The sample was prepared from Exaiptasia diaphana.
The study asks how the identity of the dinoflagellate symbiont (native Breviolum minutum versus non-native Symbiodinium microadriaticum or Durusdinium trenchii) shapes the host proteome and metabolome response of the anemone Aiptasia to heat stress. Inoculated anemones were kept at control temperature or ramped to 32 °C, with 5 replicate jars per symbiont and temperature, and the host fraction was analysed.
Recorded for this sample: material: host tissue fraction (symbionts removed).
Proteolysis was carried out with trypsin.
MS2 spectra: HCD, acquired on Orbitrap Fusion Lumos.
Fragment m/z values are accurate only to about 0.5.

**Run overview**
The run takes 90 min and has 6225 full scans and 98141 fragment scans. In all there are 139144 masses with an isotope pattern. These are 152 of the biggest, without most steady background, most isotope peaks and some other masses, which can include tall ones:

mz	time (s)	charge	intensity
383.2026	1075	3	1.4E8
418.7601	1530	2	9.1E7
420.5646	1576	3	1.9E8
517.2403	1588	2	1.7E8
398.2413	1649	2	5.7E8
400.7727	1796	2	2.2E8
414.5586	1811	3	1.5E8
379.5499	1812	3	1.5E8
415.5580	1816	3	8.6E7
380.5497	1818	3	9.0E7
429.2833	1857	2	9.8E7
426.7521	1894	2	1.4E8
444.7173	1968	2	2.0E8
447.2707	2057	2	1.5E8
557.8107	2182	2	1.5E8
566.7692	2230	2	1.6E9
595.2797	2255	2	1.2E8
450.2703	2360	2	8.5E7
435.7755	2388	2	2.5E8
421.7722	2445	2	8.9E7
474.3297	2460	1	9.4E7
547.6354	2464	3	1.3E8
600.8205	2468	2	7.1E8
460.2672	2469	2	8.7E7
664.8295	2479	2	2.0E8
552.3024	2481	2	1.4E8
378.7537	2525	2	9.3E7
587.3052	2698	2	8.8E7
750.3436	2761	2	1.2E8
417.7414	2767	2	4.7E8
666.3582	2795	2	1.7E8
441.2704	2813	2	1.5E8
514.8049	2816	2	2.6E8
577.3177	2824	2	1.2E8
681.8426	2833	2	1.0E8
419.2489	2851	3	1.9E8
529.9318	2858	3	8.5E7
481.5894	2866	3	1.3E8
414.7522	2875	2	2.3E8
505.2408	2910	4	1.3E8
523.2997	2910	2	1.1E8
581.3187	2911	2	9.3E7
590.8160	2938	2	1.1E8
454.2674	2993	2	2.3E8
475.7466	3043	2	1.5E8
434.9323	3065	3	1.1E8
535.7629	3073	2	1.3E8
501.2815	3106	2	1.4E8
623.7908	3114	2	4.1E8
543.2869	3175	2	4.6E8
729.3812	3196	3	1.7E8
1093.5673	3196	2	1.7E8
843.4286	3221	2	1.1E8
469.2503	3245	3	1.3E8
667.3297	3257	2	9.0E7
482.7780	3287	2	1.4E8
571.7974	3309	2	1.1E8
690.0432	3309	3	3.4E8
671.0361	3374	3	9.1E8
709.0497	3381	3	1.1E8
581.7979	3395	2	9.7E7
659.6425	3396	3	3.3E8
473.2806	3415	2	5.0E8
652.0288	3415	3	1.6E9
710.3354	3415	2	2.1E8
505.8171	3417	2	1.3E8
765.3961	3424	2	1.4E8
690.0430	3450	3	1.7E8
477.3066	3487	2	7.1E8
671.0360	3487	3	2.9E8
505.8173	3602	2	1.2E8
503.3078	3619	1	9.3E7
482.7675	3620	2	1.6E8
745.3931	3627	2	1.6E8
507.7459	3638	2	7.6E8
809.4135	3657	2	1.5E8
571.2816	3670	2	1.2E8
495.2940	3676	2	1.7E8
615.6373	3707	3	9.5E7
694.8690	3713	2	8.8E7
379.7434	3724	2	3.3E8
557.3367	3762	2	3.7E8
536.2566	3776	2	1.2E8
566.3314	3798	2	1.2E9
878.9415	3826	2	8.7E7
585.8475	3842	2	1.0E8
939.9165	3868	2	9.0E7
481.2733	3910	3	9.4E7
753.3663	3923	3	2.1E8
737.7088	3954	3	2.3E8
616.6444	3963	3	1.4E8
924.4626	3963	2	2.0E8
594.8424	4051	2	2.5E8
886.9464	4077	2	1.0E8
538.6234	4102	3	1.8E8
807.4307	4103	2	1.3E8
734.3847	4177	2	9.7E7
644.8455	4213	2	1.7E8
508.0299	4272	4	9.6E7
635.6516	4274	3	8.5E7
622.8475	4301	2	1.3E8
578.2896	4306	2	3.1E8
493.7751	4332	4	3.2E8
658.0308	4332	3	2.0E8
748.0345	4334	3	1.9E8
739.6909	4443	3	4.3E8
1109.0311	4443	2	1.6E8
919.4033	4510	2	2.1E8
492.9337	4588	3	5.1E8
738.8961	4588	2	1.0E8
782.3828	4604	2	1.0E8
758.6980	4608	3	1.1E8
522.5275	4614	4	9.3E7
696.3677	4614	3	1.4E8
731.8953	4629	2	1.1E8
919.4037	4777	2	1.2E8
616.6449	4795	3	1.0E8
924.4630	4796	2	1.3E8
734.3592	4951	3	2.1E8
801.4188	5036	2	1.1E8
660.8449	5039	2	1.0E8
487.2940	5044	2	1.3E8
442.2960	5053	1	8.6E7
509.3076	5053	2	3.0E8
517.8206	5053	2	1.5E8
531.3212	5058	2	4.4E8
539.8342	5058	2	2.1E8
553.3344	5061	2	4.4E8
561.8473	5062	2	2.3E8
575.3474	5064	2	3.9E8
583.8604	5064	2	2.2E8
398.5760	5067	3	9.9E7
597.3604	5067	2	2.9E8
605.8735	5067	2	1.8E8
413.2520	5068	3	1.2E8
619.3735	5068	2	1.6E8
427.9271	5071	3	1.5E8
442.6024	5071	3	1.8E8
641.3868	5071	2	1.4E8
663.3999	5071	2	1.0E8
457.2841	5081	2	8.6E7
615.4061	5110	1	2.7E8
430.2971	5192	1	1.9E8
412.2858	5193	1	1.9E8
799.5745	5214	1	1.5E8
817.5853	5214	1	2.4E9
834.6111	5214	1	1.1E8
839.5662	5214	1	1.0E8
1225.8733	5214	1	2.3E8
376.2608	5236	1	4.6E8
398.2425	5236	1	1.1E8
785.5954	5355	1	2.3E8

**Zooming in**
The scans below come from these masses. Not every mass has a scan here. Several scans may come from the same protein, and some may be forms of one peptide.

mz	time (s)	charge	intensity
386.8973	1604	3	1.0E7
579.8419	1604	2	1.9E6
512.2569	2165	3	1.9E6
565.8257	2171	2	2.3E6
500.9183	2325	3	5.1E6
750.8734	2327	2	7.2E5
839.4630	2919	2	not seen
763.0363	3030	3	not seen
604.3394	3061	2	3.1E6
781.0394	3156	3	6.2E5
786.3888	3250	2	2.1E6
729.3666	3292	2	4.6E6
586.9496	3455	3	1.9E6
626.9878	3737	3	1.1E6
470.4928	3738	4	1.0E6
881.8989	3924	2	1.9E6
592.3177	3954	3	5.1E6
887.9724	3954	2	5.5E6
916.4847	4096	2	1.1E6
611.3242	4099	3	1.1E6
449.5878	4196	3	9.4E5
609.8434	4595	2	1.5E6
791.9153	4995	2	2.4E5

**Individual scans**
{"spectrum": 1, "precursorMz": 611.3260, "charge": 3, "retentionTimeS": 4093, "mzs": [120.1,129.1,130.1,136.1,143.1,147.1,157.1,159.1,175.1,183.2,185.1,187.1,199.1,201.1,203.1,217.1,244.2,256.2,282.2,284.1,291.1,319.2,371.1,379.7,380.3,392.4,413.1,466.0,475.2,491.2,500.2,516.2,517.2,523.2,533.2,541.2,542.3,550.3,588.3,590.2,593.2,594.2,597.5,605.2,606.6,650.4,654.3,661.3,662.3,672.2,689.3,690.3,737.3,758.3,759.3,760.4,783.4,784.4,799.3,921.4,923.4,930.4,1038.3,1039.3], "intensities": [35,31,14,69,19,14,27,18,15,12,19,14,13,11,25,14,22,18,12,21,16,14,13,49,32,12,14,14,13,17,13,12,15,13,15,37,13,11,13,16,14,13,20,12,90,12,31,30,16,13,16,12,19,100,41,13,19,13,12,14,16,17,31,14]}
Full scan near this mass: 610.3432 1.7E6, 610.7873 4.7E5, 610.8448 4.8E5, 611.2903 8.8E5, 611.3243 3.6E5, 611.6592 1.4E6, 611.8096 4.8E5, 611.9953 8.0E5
Peak assignments:
* 175.1 = y1
* 533.2 = y5
* 661.3 = y7
* 758.3 = y8
* 379.7 = y8²⁺
* 921.4 = y9
* 590.2 = y11²⁺
* 284.1 = b2
* 413.1 = b3
* 541.2 = b4
* 654.3 = b5
* 783.4 = b6
* 650.4 = b11²⁺
* 737.3 = b13²⁺
* 157.1 = y1-H2O
* 143.1 = a1
* 256.2 = a2
* 516.2 = y5-NH3 or y10-H2O²⁺
* 136.1 = Imm-Y
* 542.3 = b4+i
* 662.3 = y7+i
* 759.3 = y8+i
Best candidate: (cam)-ILEQLEQYPGASSAIR (70%); or another sequence or form (30%)
Source protein: CYRIA/CYRIB Rac1 binding domain-containing protein (A0A913XTP9), if the peptide is right

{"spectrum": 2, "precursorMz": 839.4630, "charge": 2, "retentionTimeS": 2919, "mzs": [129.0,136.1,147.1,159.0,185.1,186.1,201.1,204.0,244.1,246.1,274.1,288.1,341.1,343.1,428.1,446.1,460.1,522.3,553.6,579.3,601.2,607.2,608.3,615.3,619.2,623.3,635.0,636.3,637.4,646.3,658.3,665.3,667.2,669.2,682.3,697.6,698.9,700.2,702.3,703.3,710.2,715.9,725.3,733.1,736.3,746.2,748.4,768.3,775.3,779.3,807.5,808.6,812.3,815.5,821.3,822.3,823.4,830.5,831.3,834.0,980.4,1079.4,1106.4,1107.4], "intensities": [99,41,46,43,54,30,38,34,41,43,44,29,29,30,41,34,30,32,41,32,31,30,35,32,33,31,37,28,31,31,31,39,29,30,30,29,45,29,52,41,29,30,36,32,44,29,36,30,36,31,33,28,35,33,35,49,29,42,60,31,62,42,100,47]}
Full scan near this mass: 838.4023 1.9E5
Peak assignments:
* 147.1 = y1
* 615.3 = y6
* 702.3 = y7
* 815.5 = y8
* 1106.4 = y10
* 343.1 = b3
* 667.2 = b12²⁺
* 129.0 = y1-H2O
* 830.5 = precursor-H2O²⁺
* 136.1 = Imm-Y
* 1107.4 = y10+i
Best candidate: INDKTYQISLGVQAK (95%)
Source protein: Tropomyosin (A0A913X382)

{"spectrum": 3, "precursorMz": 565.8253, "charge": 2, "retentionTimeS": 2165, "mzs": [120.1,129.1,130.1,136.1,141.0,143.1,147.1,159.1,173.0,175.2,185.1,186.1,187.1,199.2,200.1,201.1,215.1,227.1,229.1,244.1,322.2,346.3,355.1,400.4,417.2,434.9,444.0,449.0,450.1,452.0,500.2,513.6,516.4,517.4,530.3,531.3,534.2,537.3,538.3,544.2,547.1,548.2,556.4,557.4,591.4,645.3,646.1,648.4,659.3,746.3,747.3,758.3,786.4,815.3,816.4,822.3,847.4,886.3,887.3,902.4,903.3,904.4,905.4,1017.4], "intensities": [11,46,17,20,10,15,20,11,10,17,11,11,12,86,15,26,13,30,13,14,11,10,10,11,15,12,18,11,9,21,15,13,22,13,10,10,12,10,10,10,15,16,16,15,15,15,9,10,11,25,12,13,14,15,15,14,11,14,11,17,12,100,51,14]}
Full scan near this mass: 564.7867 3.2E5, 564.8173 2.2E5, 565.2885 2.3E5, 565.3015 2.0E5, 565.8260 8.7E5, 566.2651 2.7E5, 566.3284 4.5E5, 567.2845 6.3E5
Peak assignments:
* 147.1 = y1
* 417.2 = y4
* 516.4 = y5
* 645.3 = y6
* 746.3 = y7
* 847.4 = y8
* 904.4 = y9
* 1017.4 = y10
* 227.1 = b2
* 129.1 = y1-H2O
* 201.1 = y2-NH3
* 199.2 = a2
* 747.3 = y7+i
* 905.4 = y9+i
Best candidate: LLGTTEVAQAK (99%)
Source protein: PID domain-containing protein (A0A913YA19)

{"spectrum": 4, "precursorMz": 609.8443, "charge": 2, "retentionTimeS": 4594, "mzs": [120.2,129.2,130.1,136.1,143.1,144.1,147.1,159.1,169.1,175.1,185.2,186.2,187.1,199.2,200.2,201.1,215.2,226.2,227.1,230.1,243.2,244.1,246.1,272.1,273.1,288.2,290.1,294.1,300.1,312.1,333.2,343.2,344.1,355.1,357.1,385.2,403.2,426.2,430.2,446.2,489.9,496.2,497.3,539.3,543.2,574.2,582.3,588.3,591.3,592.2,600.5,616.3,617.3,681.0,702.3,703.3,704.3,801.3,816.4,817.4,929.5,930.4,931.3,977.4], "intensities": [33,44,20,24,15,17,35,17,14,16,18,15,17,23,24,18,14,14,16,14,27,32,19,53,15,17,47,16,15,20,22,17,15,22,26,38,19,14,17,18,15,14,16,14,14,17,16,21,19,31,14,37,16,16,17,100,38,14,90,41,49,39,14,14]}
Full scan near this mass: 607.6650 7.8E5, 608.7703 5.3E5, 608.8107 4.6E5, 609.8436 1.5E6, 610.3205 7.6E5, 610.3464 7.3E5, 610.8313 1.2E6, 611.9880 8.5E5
Peak assignments:
* 147.1 = y1
* 246.1 = y2
* 333.2 = y3
* 446.2 = y4
* 616.3 = y6
* 703.3 = y7
* 816.4 = y8
* 929.5 = y9
* 290.1 = b2
* 403.2 = b3
* 272.1 = b2-H2O
* 385.2 = b3-H2O
* 617.3 = y6+i
* 704.3 = y7+i
* 817.4 = y8+i
Best candidate: EC(cam)ILSGLLSVK (99%)
Source protein: Rab GDP dissociation inhibitor (A0A913XAU4)

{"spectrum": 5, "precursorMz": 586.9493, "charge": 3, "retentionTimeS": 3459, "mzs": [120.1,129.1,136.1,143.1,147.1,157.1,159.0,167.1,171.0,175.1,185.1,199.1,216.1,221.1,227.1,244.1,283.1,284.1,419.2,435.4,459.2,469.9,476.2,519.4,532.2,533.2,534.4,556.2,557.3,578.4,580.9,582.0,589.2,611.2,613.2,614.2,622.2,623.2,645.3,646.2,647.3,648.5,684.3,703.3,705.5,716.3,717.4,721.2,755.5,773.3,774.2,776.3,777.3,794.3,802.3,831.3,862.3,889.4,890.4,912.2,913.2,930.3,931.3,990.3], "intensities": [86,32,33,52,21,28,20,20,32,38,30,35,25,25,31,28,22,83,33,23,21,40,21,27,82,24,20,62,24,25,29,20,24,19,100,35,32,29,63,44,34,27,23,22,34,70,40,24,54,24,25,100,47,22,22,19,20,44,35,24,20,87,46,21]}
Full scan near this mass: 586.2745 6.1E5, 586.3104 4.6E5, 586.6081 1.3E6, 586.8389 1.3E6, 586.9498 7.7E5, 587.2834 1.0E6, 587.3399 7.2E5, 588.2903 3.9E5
Peak assignments:
* 175.1 = y1
* 419.2 = y3
* 532.2 = y4
* 645.3 = y5
* 716.3 = y6
* 802.3 = b6
* 930.3 = b7
* 157.1 = y1-H2O
* 774.2 = a6
* 120.1 = Imm-F
* 533.2 = y4+i
* 717.4 = y6+i
* 931.3 = b7+i
Best candidate: EFEH(cam)SDQIALLEDR (20%); or (cam)-EFEHSDQIALLEDR (15%); or EFE(cam)HSDQIALLEDR (15%); or E(cam)FEHSDQIALLEDR (10%); or another sequence or form (40%)
Too few site-determining ions to place the modification firmly.
Source protein: Tropomyosin (A0A913X382), if the peptide is right

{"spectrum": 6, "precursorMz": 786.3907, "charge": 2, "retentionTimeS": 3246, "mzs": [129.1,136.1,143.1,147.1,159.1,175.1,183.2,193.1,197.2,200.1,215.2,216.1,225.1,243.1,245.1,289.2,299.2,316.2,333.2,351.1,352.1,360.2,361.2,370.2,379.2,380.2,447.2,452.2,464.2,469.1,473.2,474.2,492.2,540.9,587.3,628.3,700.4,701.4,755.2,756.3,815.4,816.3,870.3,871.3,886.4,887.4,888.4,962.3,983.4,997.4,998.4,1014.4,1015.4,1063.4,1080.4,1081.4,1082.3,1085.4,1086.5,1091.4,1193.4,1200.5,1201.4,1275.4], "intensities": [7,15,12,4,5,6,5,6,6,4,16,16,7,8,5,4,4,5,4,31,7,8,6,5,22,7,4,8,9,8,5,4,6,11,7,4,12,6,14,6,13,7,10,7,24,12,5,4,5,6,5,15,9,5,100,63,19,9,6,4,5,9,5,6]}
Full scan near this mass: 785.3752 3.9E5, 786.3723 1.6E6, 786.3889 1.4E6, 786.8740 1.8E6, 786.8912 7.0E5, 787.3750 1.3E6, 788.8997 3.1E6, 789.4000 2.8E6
Peak assignments:
* 289.2 = y2
* 360.2 = y3
* 473.2 = y4
* 587.3 = y5
* 700.4 = y6
* 815.4 = y7
* 886.4 = y8
* 1014.4 = y9
* 1085.4 = y10
* 1200.5 = y11
* 243.1 = b2
* 997.4 = y9-NH3
* 225.1 = b2-H2O
* 469.1 = b4-H2O
* 215.2 = a2
* 701.4 = y6+i
* 816.3 = y7+i
* 887.4 = y8+i
* 998.4 = y9-NH3+i
* 1015.4 = y9+i
* 1086.5 = y10+i
* 1201.4 = y11+i
Best candidate: ELEDAQADLNIARN (99%)
Source protein: Tropomyosin (A0A913X382)

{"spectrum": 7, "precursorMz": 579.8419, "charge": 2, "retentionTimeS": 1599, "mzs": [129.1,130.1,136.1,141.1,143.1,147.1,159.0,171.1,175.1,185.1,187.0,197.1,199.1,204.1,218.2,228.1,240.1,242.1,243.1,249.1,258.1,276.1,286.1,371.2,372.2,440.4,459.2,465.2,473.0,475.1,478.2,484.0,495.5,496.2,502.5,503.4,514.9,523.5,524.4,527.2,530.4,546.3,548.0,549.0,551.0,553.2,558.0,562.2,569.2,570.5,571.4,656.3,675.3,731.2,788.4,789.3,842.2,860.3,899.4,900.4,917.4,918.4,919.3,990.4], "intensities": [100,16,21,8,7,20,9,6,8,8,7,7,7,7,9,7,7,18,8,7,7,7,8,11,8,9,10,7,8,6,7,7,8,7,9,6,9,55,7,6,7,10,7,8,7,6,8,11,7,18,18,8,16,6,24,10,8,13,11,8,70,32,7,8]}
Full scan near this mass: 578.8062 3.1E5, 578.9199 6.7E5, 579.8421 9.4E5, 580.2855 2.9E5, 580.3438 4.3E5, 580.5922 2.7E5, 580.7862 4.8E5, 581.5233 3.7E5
Peak assignments:
* 147.1 = y1
* 218.2 = y2
* 459.2 = y4
* 546.3 = y5
* 675.3 = y6
* 788.4 = y7
* 917.4 = y8
* 523.5 = y9²⁺
* 242.1 = b2
* 371.2 = b3
* 129.1 = y1-H2O
* 899.4 = y8-H2O
* 789.3 = y7+i
* 918.4 = y8+i
Best candidate: IKEIESQIAK (99%)
Source protein: Tropomyosin (A0A913X382)

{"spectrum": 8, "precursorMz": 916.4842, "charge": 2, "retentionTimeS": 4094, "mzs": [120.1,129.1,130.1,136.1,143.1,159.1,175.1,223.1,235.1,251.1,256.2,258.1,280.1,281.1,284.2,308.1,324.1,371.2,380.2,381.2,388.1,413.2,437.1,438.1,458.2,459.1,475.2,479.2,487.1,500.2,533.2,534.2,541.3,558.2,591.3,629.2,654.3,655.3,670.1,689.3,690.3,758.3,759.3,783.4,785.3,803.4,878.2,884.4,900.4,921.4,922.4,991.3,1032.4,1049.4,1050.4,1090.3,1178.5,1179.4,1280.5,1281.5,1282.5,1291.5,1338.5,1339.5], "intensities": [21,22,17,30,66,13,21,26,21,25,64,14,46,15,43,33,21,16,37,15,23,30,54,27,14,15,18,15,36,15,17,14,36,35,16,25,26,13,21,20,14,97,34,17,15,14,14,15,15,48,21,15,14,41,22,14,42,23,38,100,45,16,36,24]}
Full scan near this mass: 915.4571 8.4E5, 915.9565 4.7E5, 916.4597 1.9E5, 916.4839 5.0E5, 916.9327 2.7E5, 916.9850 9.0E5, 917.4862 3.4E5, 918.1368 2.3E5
Peak assignments:
* 175.1 = y1
* 533.2 = y5
* 758.3 = y8
* 380.2 = y8²⁺
* 921.4 = y9
* 1049.4 = y10
* 1178.5 = y11
* 1291.5 = y12
* 284.2 = b2
* 413.2 = b3
* 541.3 = b4
* 654.3 = b5
* 783.4 = b6
* 1032.4 = y10-NH3
* 143.1 = a1
* 256.2 = a2
* 136.1 = Imm-Y
* 655.3 = b5+i
* 759.3 = y8+i
* 922.4 = y9+i
* 1050.4 = y10+i
* 1179.4 = y11+i
Best candidate: (cam)-ILEQLEQYPGASSAIR (65%); or another sequence or form (35%)
Source protein: CYRIA/CYRIB Rac1 binding domain-containing protein (A0A913XTP9), if the peptide is right

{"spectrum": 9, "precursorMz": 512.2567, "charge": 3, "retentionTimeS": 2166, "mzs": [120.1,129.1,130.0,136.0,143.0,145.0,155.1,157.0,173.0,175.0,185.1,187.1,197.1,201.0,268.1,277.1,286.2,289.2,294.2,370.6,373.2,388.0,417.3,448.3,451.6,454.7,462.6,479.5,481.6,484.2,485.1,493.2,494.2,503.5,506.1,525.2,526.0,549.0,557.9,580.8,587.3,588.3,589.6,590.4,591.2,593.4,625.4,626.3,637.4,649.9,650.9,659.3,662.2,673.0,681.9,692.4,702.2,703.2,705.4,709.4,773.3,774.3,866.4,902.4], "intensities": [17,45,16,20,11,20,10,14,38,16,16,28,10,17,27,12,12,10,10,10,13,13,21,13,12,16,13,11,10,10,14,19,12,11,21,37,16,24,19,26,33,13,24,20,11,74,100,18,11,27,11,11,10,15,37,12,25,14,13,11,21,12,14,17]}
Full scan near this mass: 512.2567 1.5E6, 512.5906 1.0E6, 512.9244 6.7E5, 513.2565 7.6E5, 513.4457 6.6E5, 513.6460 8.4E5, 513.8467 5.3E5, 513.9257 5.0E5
Peak assignments:
* 175.0 = y1
* 289.2 = y2
* 587.3 = y5
* 702.2 = y6
* 773.3 = y7
* 902.4 = y8
* 451.6 = y8²⁺
* 525.2 = y9²⁺
* 589.6 = y10²⁺
* 625.4 = y11²⁺
* 681.9 = y12²⁺
* 173.0 = b2
* 286.2 = b3
* 157.0 = y1-H2O
* 155.1 = b2-H2O
* 268.1 = b3-H2O
* 145.0 = a2 or y2²⁺
* 417.3 = y3 or b8²⁺
* 588.3 = y5+i
* 703.2 = y6+i
* 774.3 = y7+i
Best candidate: ATLAEM(ox)EADGLKNR (99%)
Source protein: Tropomyosin (A0A913X382)

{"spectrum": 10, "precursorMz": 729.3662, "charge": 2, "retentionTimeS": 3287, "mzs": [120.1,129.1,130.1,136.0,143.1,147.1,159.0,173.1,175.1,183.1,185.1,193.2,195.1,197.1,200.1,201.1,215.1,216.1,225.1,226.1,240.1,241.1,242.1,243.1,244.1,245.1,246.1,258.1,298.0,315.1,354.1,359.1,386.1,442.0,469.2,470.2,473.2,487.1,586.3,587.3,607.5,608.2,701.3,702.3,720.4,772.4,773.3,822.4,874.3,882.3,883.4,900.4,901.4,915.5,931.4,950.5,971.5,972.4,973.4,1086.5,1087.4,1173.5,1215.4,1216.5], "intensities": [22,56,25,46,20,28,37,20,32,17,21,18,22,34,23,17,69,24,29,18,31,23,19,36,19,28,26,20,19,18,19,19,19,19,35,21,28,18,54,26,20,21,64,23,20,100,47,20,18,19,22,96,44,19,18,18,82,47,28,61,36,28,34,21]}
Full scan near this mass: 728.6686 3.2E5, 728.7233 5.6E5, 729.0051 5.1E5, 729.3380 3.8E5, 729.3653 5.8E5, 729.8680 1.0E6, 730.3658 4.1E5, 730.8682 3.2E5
Relative to scan 6, the neutral mass is about 114.05 Da lighter. Shared peaks include that scan's b2. Shifted by that mass: that scan's y2 to 175.1 (y1 here), y3 to 246.1 (y2 here), y4 to 359.1 (y3 here), y5 to 473.2 (y4 here), y6 to 586.3 (y5 here).
Peak assignments:
* 175.1 = y1
* 246.1 = y2
* 359.1 = y3
* 473.2 = y4
* 586.3 = y5
* 701.3 = y6
* 772.4 = y7
* 900.4 = y8
* 971.5 = y9
* 1086.5 = y10
* 1215.4 = y11
* 608.2 = y11²⁺
* 243.1 = b2
* 487.1 = b4
* 883.4 = y8-NH3
* 225.1 = b2-H2O
* 354.1 = b3-H2O
* 469.2 = b4-H2O
* 215.1 = a2
* 720.4 = precursor-H2O²⁺
* 587.3 = y5+i
* 702.3 = y6+i
* 773.3 = y7+i
* 901.4 = y8+i
* 972.4 = y9+i
* 1087.4 = y10+i
* 1216.5 = y11+i
Best candidate: ELEDAQADLNIAR (99%)
Source protein: Tropomyosin (A0A913X382)

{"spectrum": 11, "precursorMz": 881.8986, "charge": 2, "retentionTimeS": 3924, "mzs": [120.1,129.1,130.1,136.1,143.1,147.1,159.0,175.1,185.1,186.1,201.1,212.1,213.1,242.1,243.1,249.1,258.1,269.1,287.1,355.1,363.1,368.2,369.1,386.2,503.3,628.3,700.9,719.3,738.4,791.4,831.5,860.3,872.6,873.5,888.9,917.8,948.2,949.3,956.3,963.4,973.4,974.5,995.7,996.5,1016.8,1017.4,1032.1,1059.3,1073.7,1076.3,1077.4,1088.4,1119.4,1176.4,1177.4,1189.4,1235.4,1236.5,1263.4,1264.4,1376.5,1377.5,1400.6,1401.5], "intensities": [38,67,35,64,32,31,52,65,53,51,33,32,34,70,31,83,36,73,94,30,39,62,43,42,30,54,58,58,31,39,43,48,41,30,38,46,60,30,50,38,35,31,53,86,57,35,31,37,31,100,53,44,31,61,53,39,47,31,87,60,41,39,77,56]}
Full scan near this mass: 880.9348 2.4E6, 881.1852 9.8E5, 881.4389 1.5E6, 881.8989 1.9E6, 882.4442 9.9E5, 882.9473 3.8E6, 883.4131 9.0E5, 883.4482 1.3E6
Peak assignments:
* 175.1 = y1
* 719.3 = y5
* 948.2 = y7
* 1076.3 = y8
* 1189.4 = y9
* 1400.6 = y11
* 700.9 = y11²⁺
* 249.1 = b2
* 363.1 = b3
* 872.6 = precursor-H2O²⁺
* 120.1 = Imm-F
* 136.1 = Imm-Y
* 949.3 = y7+i
* 1077.4 = y8+i
* 1401.5 = y11+i
Best candidate: M(ox)TNPNIQNDFSYFR (99%)
Source protein: CYRIA/CYRIB Rac1 binding domain-containing protein (A0A913XTP9)

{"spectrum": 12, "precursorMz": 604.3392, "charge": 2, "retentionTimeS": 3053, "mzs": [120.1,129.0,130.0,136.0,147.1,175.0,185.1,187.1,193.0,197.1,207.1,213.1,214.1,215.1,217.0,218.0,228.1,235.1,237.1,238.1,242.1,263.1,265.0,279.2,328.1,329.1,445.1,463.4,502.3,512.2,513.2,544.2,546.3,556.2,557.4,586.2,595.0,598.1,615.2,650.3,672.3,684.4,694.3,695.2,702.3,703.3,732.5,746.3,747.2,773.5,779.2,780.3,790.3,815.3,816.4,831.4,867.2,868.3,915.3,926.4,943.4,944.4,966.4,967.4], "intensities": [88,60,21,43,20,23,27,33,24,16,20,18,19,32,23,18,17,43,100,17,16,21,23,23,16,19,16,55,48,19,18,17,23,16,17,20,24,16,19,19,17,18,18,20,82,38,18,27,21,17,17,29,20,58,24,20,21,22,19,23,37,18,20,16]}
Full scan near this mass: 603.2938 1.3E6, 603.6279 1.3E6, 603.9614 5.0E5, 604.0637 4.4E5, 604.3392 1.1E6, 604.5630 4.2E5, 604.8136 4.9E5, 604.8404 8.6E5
Compared with scan 2, the neutral mass is about 470.25 Da lighter. The peaks in common include scan 2's y1, y6, y7 and y8.
Peak assignments:
* 147.1 = y1
* 445.1 = y4
* 502.3 = y5
* 615.2 = y6
* 702.3 = y7
* 815.3 = y8
* 943.4 = y9
* 265.0 = b2
* 129.0 = y1-H2O
* 328.1 = y3-H2O
* 329.1 = y3-NH3
* 746.3 = b7-NH3
* 237.1 = a2
* 136.0 = Imm-Y
* 703.3 = y7+i
* 816.4 = y8+i
* 944.4 = y9+i
Best candidate: TYQISLGVQAK (99%)
Source protein: Tropomyosin (A0A913X382)

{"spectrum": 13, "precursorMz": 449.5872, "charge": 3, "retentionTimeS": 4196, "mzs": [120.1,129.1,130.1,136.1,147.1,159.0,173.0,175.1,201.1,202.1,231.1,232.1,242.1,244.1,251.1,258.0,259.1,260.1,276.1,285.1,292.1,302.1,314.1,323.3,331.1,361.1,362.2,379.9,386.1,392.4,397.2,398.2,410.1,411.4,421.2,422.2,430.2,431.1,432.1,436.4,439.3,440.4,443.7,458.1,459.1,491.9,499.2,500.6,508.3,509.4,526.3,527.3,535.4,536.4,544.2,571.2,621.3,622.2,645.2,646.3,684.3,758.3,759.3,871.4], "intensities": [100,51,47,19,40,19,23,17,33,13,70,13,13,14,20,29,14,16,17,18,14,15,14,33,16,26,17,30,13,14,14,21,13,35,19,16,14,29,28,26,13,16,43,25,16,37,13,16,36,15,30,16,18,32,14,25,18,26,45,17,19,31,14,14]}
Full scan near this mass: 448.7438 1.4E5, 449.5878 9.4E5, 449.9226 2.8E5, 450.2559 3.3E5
Peak assignments:
* 147.1 = y1
* 260.1 = y2
* 361.1 = y3
* 508.3 = y4
* 645.2 = y5
* 323.3 = y5²⁺
* 758.3 = y6
* 379.9 = y6²⁺
* 871.4 = y7
* 436.4 = y7²⁺
* 536.4 = y9²⁺
* 276.1 = b2
* 544.2 = b9²⁺
* 129.1 = y1-H2O
* 242.1 = y2-H2O
* 258.0 = b2-H2O
* 458.1 = b4-H2O
* 571.2 = b5-H2O
* 684.3 = b6-H2O
* 411.4 = b7-H2O²⁺
* 535.4 = b9-H2O²⁺
* 443.7 = precursor-H2O³⁺
* 120.1 = Imm-F
* 509.4 = y4+i
* 646.3 = y5+i
* 759.3 = y6+i
Best candidate: QFAEILHFTLK (99%)
Source protein: CYRIA/CYRIB Rac1 binding domain-containing protein (A0A913XTP9)

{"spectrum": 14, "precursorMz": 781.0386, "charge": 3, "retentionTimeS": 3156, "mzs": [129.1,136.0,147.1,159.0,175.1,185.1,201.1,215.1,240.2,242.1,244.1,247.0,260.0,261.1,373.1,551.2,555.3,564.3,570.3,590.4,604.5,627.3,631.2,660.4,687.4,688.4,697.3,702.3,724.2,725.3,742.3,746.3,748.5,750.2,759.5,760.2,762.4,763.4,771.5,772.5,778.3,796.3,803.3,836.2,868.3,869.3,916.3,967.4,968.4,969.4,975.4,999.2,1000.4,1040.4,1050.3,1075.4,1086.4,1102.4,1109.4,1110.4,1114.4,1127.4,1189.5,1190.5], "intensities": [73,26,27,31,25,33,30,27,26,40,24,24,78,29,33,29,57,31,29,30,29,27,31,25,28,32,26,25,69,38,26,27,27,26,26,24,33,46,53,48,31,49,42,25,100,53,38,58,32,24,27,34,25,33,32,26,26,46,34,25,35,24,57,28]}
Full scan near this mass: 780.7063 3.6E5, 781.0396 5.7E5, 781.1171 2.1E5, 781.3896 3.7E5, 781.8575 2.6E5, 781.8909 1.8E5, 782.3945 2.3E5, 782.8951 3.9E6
Peak assignments:
* 147.1 = y1
* 687.4 = y6
* 702.3 = y12²⁺
* 260.0 = b2
* 373.1 = b3
* 746.3 = b12²⁺
* 1040.4 = b17²⁺
* 129.1 = y1-H2O
* 242.1 = b2-H2O
* 244.1 = y2-H2O or y4²⁺
* 570.3 = b9²⁺ or y5-H2O
* 136.0 = Imm-Y
Best candidate: (cam)-SDIFVC(cam)C(cam)ISHTNYVTPKDK (70%); or SD(cam)IFVC(cam)C(cam)ISHTNYVTPKDK (15%)
Too few site-determining ions to place the modification firmly.
Source protein: Rab GDP dissociation inhibitor (A0A913XAU4)

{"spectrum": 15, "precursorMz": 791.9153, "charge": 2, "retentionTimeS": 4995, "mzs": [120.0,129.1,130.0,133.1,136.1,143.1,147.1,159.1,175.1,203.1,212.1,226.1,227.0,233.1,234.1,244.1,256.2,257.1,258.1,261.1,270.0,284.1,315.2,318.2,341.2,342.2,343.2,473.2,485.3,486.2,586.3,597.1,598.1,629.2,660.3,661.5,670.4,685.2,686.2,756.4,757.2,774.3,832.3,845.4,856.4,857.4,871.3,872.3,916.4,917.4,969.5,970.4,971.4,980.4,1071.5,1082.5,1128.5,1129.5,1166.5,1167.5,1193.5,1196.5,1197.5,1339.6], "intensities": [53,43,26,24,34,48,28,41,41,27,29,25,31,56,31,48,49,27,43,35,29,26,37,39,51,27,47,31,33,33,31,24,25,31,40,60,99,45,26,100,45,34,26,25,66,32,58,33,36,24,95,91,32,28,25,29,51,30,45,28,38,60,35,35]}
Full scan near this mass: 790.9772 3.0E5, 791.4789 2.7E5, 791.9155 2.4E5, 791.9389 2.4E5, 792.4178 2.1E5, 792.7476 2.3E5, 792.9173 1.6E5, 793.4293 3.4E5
Peak assignments:
* 175.1 = y1
* 473.2 = y4
* 586.3 = y5
* 756.4 = y7
* 871.3 = y8
* 1071.5 = y10
* 1128.5 = y11
* 1339.6 = y13
* 670.4 = y13²⁺
* 244.1 = b2
* 341.2 = b3
* 270.0 = y2-H2O
* 226.1 = b2-H2O
* 227.0 = b2-NH3
* 980.4 = b10-NH3
* 1082.5 = a11
* 757.2 = y7+i
* 872.3 = y8+i
* 1129.5 = y11+i
Best candidate: DQPNGTVDGLLNALR (99%)
Source protein: CYRIA/CYRIB Rac1 binding domain-containing protein (A0A913XTP9)

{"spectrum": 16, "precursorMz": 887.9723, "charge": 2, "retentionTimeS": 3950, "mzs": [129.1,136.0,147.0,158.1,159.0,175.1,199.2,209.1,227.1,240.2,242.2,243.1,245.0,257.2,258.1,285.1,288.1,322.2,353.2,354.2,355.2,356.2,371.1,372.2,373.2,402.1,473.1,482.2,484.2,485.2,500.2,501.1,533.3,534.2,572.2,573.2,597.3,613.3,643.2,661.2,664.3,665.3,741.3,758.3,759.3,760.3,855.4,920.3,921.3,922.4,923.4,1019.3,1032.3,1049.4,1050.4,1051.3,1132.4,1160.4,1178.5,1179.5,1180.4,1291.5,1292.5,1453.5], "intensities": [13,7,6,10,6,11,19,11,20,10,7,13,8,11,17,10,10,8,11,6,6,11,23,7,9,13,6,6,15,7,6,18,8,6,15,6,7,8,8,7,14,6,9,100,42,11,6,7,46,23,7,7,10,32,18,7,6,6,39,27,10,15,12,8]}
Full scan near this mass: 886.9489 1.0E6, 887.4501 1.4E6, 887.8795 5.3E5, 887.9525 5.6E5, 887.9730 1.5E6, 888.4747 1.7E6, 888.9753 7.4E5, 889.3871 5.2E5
Peak assignments:
* 175.1 = y1
* 288.1 = y2
* 533.3 = y5
* 661.2 = y7
* 758.3 = y8
* 921.3 = y9
* 1049.4 = y10
* 1178.5 = y11
* 1291.5 = y12
* 227.1 = b2
* 356.2 = b3
* 484.2 = b4
* 597.3 = b5
* 158.1 = y1-NH3
* 643.2 = y7-H2O
* 741.3 = y8-NH3
* 1032.3 = y10-NH3
* 1160.4 = y11-H2O
* 209.1 = b2-H2O
* 199.2 = a2
* 136.0 = Imm-Y
* 759.3 = y8+i
* 922.4 = y9+i
* 1050.4 = y10+i
* 1179.5 = y11+i
* 1292.5 = y12+i
Best candidate: ILEQLEQYPGASSAIR (99%)
Source protein: CYRIA/CYRIB Rac1 binding domain-containing protein (A0A913XTP9)

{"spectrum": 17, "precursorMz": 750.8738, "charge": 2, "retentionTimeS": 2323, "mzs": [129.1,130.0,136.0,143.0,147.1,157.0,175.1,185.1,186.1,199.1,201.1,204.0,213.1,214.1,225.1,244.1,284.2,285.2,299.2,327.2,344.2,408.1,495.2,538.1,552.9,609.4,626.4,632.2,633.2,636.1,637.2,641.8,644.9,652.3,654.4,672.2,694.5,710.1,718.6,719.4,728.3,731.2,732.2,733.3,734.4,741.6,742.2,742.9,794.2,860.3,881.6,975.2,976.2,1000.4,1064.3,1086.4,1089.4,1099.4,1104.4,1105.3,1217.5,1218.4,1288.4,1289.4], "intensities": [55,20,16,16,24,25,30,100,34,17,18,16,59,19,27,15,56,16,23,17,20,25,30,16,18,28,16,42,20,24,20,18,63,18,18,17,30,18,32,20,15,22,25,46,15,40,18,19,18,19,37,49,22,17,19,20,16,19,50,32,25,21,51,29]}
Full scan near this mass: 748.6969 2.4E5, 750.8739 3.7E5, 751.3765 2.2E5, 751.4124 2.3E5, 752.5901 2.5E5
Peak assignments:
* 147.1 = y1
* 408.1 = y3
* 495.2 = y4
* 632.2 = y5
* 731.2 = y6
* 860.3 = y7
* 975.2 = y8
* 1104.4 = y9
* 552.9 = y9²⁺
* 1217.5 = y10
* 609.4 = y10²⁺
* 1288.4 = y11
* 644.9 = y11²⁺
* 694.5 = y12²⁺
* 213.1 = b2
* 284.2 = b3
* 129.1 = y1-H2O
* 1086.4 = y9-H2O
* 185.1 = a2
* 741.6 = precursor-H2O²⁺
* 633.2 = y5+i
* 976.2 = y8+i
* 1105.3 = y9+i
* 1218.4 = y10+i
* 1289.4 = y11+i
Best candidate: IVALEDEVHSTC(cam)K (99%)
Source protein: Tropomyosin (A0A913X382)

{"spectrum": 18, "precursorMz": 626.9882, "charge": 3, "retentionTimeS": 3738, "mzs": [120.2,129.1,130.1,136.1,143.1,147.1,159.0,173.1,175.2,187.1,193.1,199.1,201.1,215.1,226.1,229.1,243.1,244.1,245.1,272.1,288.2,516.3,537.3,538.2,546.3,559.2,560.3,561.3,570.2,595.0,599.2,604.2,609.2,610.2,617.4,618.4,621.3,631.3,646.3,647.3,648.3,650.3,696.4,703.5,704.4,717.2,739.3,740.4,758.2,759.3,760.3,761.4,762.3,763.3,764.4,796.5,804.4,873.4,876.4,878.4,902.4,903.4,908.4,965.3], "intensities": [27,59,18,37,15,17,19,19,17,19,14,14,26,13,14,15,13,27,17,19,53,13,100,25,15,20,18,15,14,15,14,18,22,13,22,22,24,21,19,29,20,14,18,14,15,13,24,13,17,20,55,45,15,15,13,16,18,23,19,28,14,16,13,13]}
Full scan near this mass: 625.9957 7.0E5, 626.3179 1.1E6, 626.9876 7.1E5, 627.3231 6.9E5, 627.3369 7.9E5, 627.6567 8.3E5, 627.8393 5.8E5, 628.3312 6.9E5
Peak assignments:
* 175.2 = y1
* 288.2 = y2
* 516.3 = y4
* 631.3 = y5
* 760.3 = y6
* 873.4 = y7
* 876.4 = y14²⁺
* 243.1 = b2
* 878.4 = b7
* 739.3 = b12²⁺
* 796.5 = b13²⁺
* 226.1 = b2-NH3
* 215.1 = a2
* 621.3 = precursor-H2O³⁺
* 136.1 = Imm-Y
Best candidate: KNDYLEDKIEDLDLR (99%)
Source protein: Tropomyosin (A0A913X382)

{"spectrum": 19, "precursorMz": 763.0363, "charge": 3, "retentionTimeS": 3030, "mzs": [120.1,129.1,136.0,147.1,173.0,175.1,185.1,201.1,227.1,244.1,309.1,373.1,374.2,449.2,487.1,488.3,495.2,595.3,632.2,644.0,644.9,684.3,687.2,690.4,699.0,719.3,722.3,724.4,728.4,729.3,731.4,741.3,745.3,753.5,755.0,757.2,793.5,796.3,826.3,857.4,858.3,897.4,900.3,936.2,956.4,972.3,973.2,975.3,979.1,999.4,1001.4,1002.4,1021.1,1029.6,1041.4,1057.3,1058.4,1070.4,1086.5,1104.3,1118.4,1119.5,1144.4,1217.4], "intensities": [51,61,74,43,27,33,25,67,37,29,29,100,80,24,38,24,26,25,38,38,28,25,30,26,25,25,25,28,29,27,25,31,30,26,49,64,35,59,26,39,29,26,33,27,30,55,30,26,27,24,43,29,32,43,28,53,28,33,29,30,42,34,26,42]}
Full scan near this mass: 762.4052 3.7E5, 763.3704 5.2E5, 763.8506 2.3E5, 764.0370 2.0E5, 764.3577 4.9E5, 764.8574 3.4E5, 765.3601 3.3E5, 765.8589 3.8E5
Compared with scan 17, the neutral mass is about 786.35 Da heavier. Shared peaks include scan 17's y1, y4, y5, y6, y8, y9 and y10. Shifted by that mass: scan 17's b2 to 999.4 (b9 here), b3 to 1070.4 (b10 here).
Peak assignments:
* 147.1 = y1
* 495.2 = y4
* 632.2 = y5
* 731.4 = y6
* 975.3 = y8
* 1104.3 = y9
* 1217.4 = y10
* 936.2 = y16²⁺
* 201.1 = b2
* 900.3 = b8
* 999.4 = b9
* 1070.4 = b10
* 897.4 = b16²⁺
* 129.1 = y1-H2O
* 173.0 = a2
* 757.2 = precursor-H2O³⁺
Best candidate: AETNENKIVALEDEVHSTC(cam)K (99%)
Source protein: Tropomyosin (A0A913X382)

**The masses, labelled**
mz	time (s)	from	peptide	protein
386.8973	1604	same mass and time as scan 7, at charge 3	IKEIESQIAK	Tropomyosin (A0A913X382)
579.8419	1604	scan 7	IKEIESQIAK	Tropomyosin (A0A913X382)
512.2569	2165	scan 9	ATLAEM(ox)EADGLKNR	Tropomyosin (A0A913X382)
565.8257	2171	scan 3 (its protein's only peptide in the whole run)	LLGTTEVAQAK	PID domain-containing protein (A0A913YA19) (rests on one peptide)
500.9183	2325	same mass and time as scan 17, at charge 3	IVALEDEVHSTC(cam)K	Tropomyosin (A0A913X382)
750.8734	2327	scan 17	IVALEDEVHSTC(cam)K	Tropomyosin (A0A913X382)
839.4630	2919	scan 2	INDKTYQISLGVQAK	Tropomyosin (A0A913X382)
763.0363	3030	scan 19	AETNENKIVALEDEVHSTC(cam)K	Tropomyosin (A0A913X382)
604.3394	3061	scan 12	TYQISLGVQAK	Tropomyosin (A0A913X382)
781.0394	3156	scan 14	(cam)-SDIFVC(cam)C(cam)ISHTNYVTPKDK (site uncertain)	Rab GDP dissociation inhibitor (A0A913XAU4)
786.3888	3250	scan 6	ELEDAQADLNIARN	Tropomyosin (A0A913X382)
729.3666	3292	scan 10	ELEDAQADLNIAR	Tropomyosin (A0A913X382)
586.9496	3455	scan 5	EFEH(cam)SDQIALLEDR (only a guess)	Tropomyosin (A0A913X382), if the peptide is right
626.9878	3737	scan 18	KNDYLEDKIEDLDLR	Tropomyosin (A0A913X382)
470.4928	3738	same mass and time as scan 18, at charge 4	KNDYLEDKIEDLDLR	Tropomyosin (A0A913X382)
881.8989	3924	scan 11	M(ox)TNPNIQNDFSYFR	CYRIA/CYRIB Rac1 binding domain-containing protein (A0A913XTP9)
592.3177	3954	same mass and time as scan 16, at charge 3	ILEQLEQYPGASSAIR	CYRIA/CYRIB Rac1 binding domain-containing protein (A0A913XTP9)
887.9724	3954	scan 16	ILEQLEQYPGASSAIR	CYRIA/CYRIB Rac1 binding domain-containing protein (A0A913XTP9)
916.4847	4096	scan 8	(cam)-ILEQLEQYPGASSAIR (uncertain)	CYRIA/CYRIB Rac1 binding domain-containing protein (A0A913XTP9), if the peptide is right
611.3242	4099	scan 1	(cam)-ILEQLEQYPGASSAIR (uncertain)	CYRIA/CYRIB Rac1 binding domain-containing protein (A0A913XTP9), if the peptide is right
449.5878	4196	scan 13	QFAEILHFTLK	CYRIA/CYRIB Rac1 binding domain-containing protein (A0A913XTP9)
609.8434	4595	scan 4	EC(cam)ILSGLLSVK	Rab GDP dissociation inhibitor (A0A913XAU4)
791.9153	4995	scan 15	DQPNGTVDGLLNALR	CYRIA/CYRIB Rac1 binding domain-containing protein (A0A913XTP9)

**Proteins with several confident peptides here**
- Scans 2, 6, 7, 9, 10, 12, 17, 18 and 19: 9 peptides of Tropomyosin (A0A913X382). These scans cover residues 36-74, 141-160, 175-189 and 231-244 of its 244 residues. Scan 5 may belong here too.
- Scans 4 and 14: 2 peptides of Rab GDP dissociation inhibitor (A0A913XAU4). These scans cover residues 16-26 and 331-349 of its 446 residues.
- Scans 11, 13, 15 and 16: 4 peptides of CYRIA/CYRIB Rac1 binding domain-containing protein (A0A913XTP9). These scans cover residues 50-65, 132-142, 148-161 and 290-304 of its 325 residues. Scans 1 and 8 may belong here too.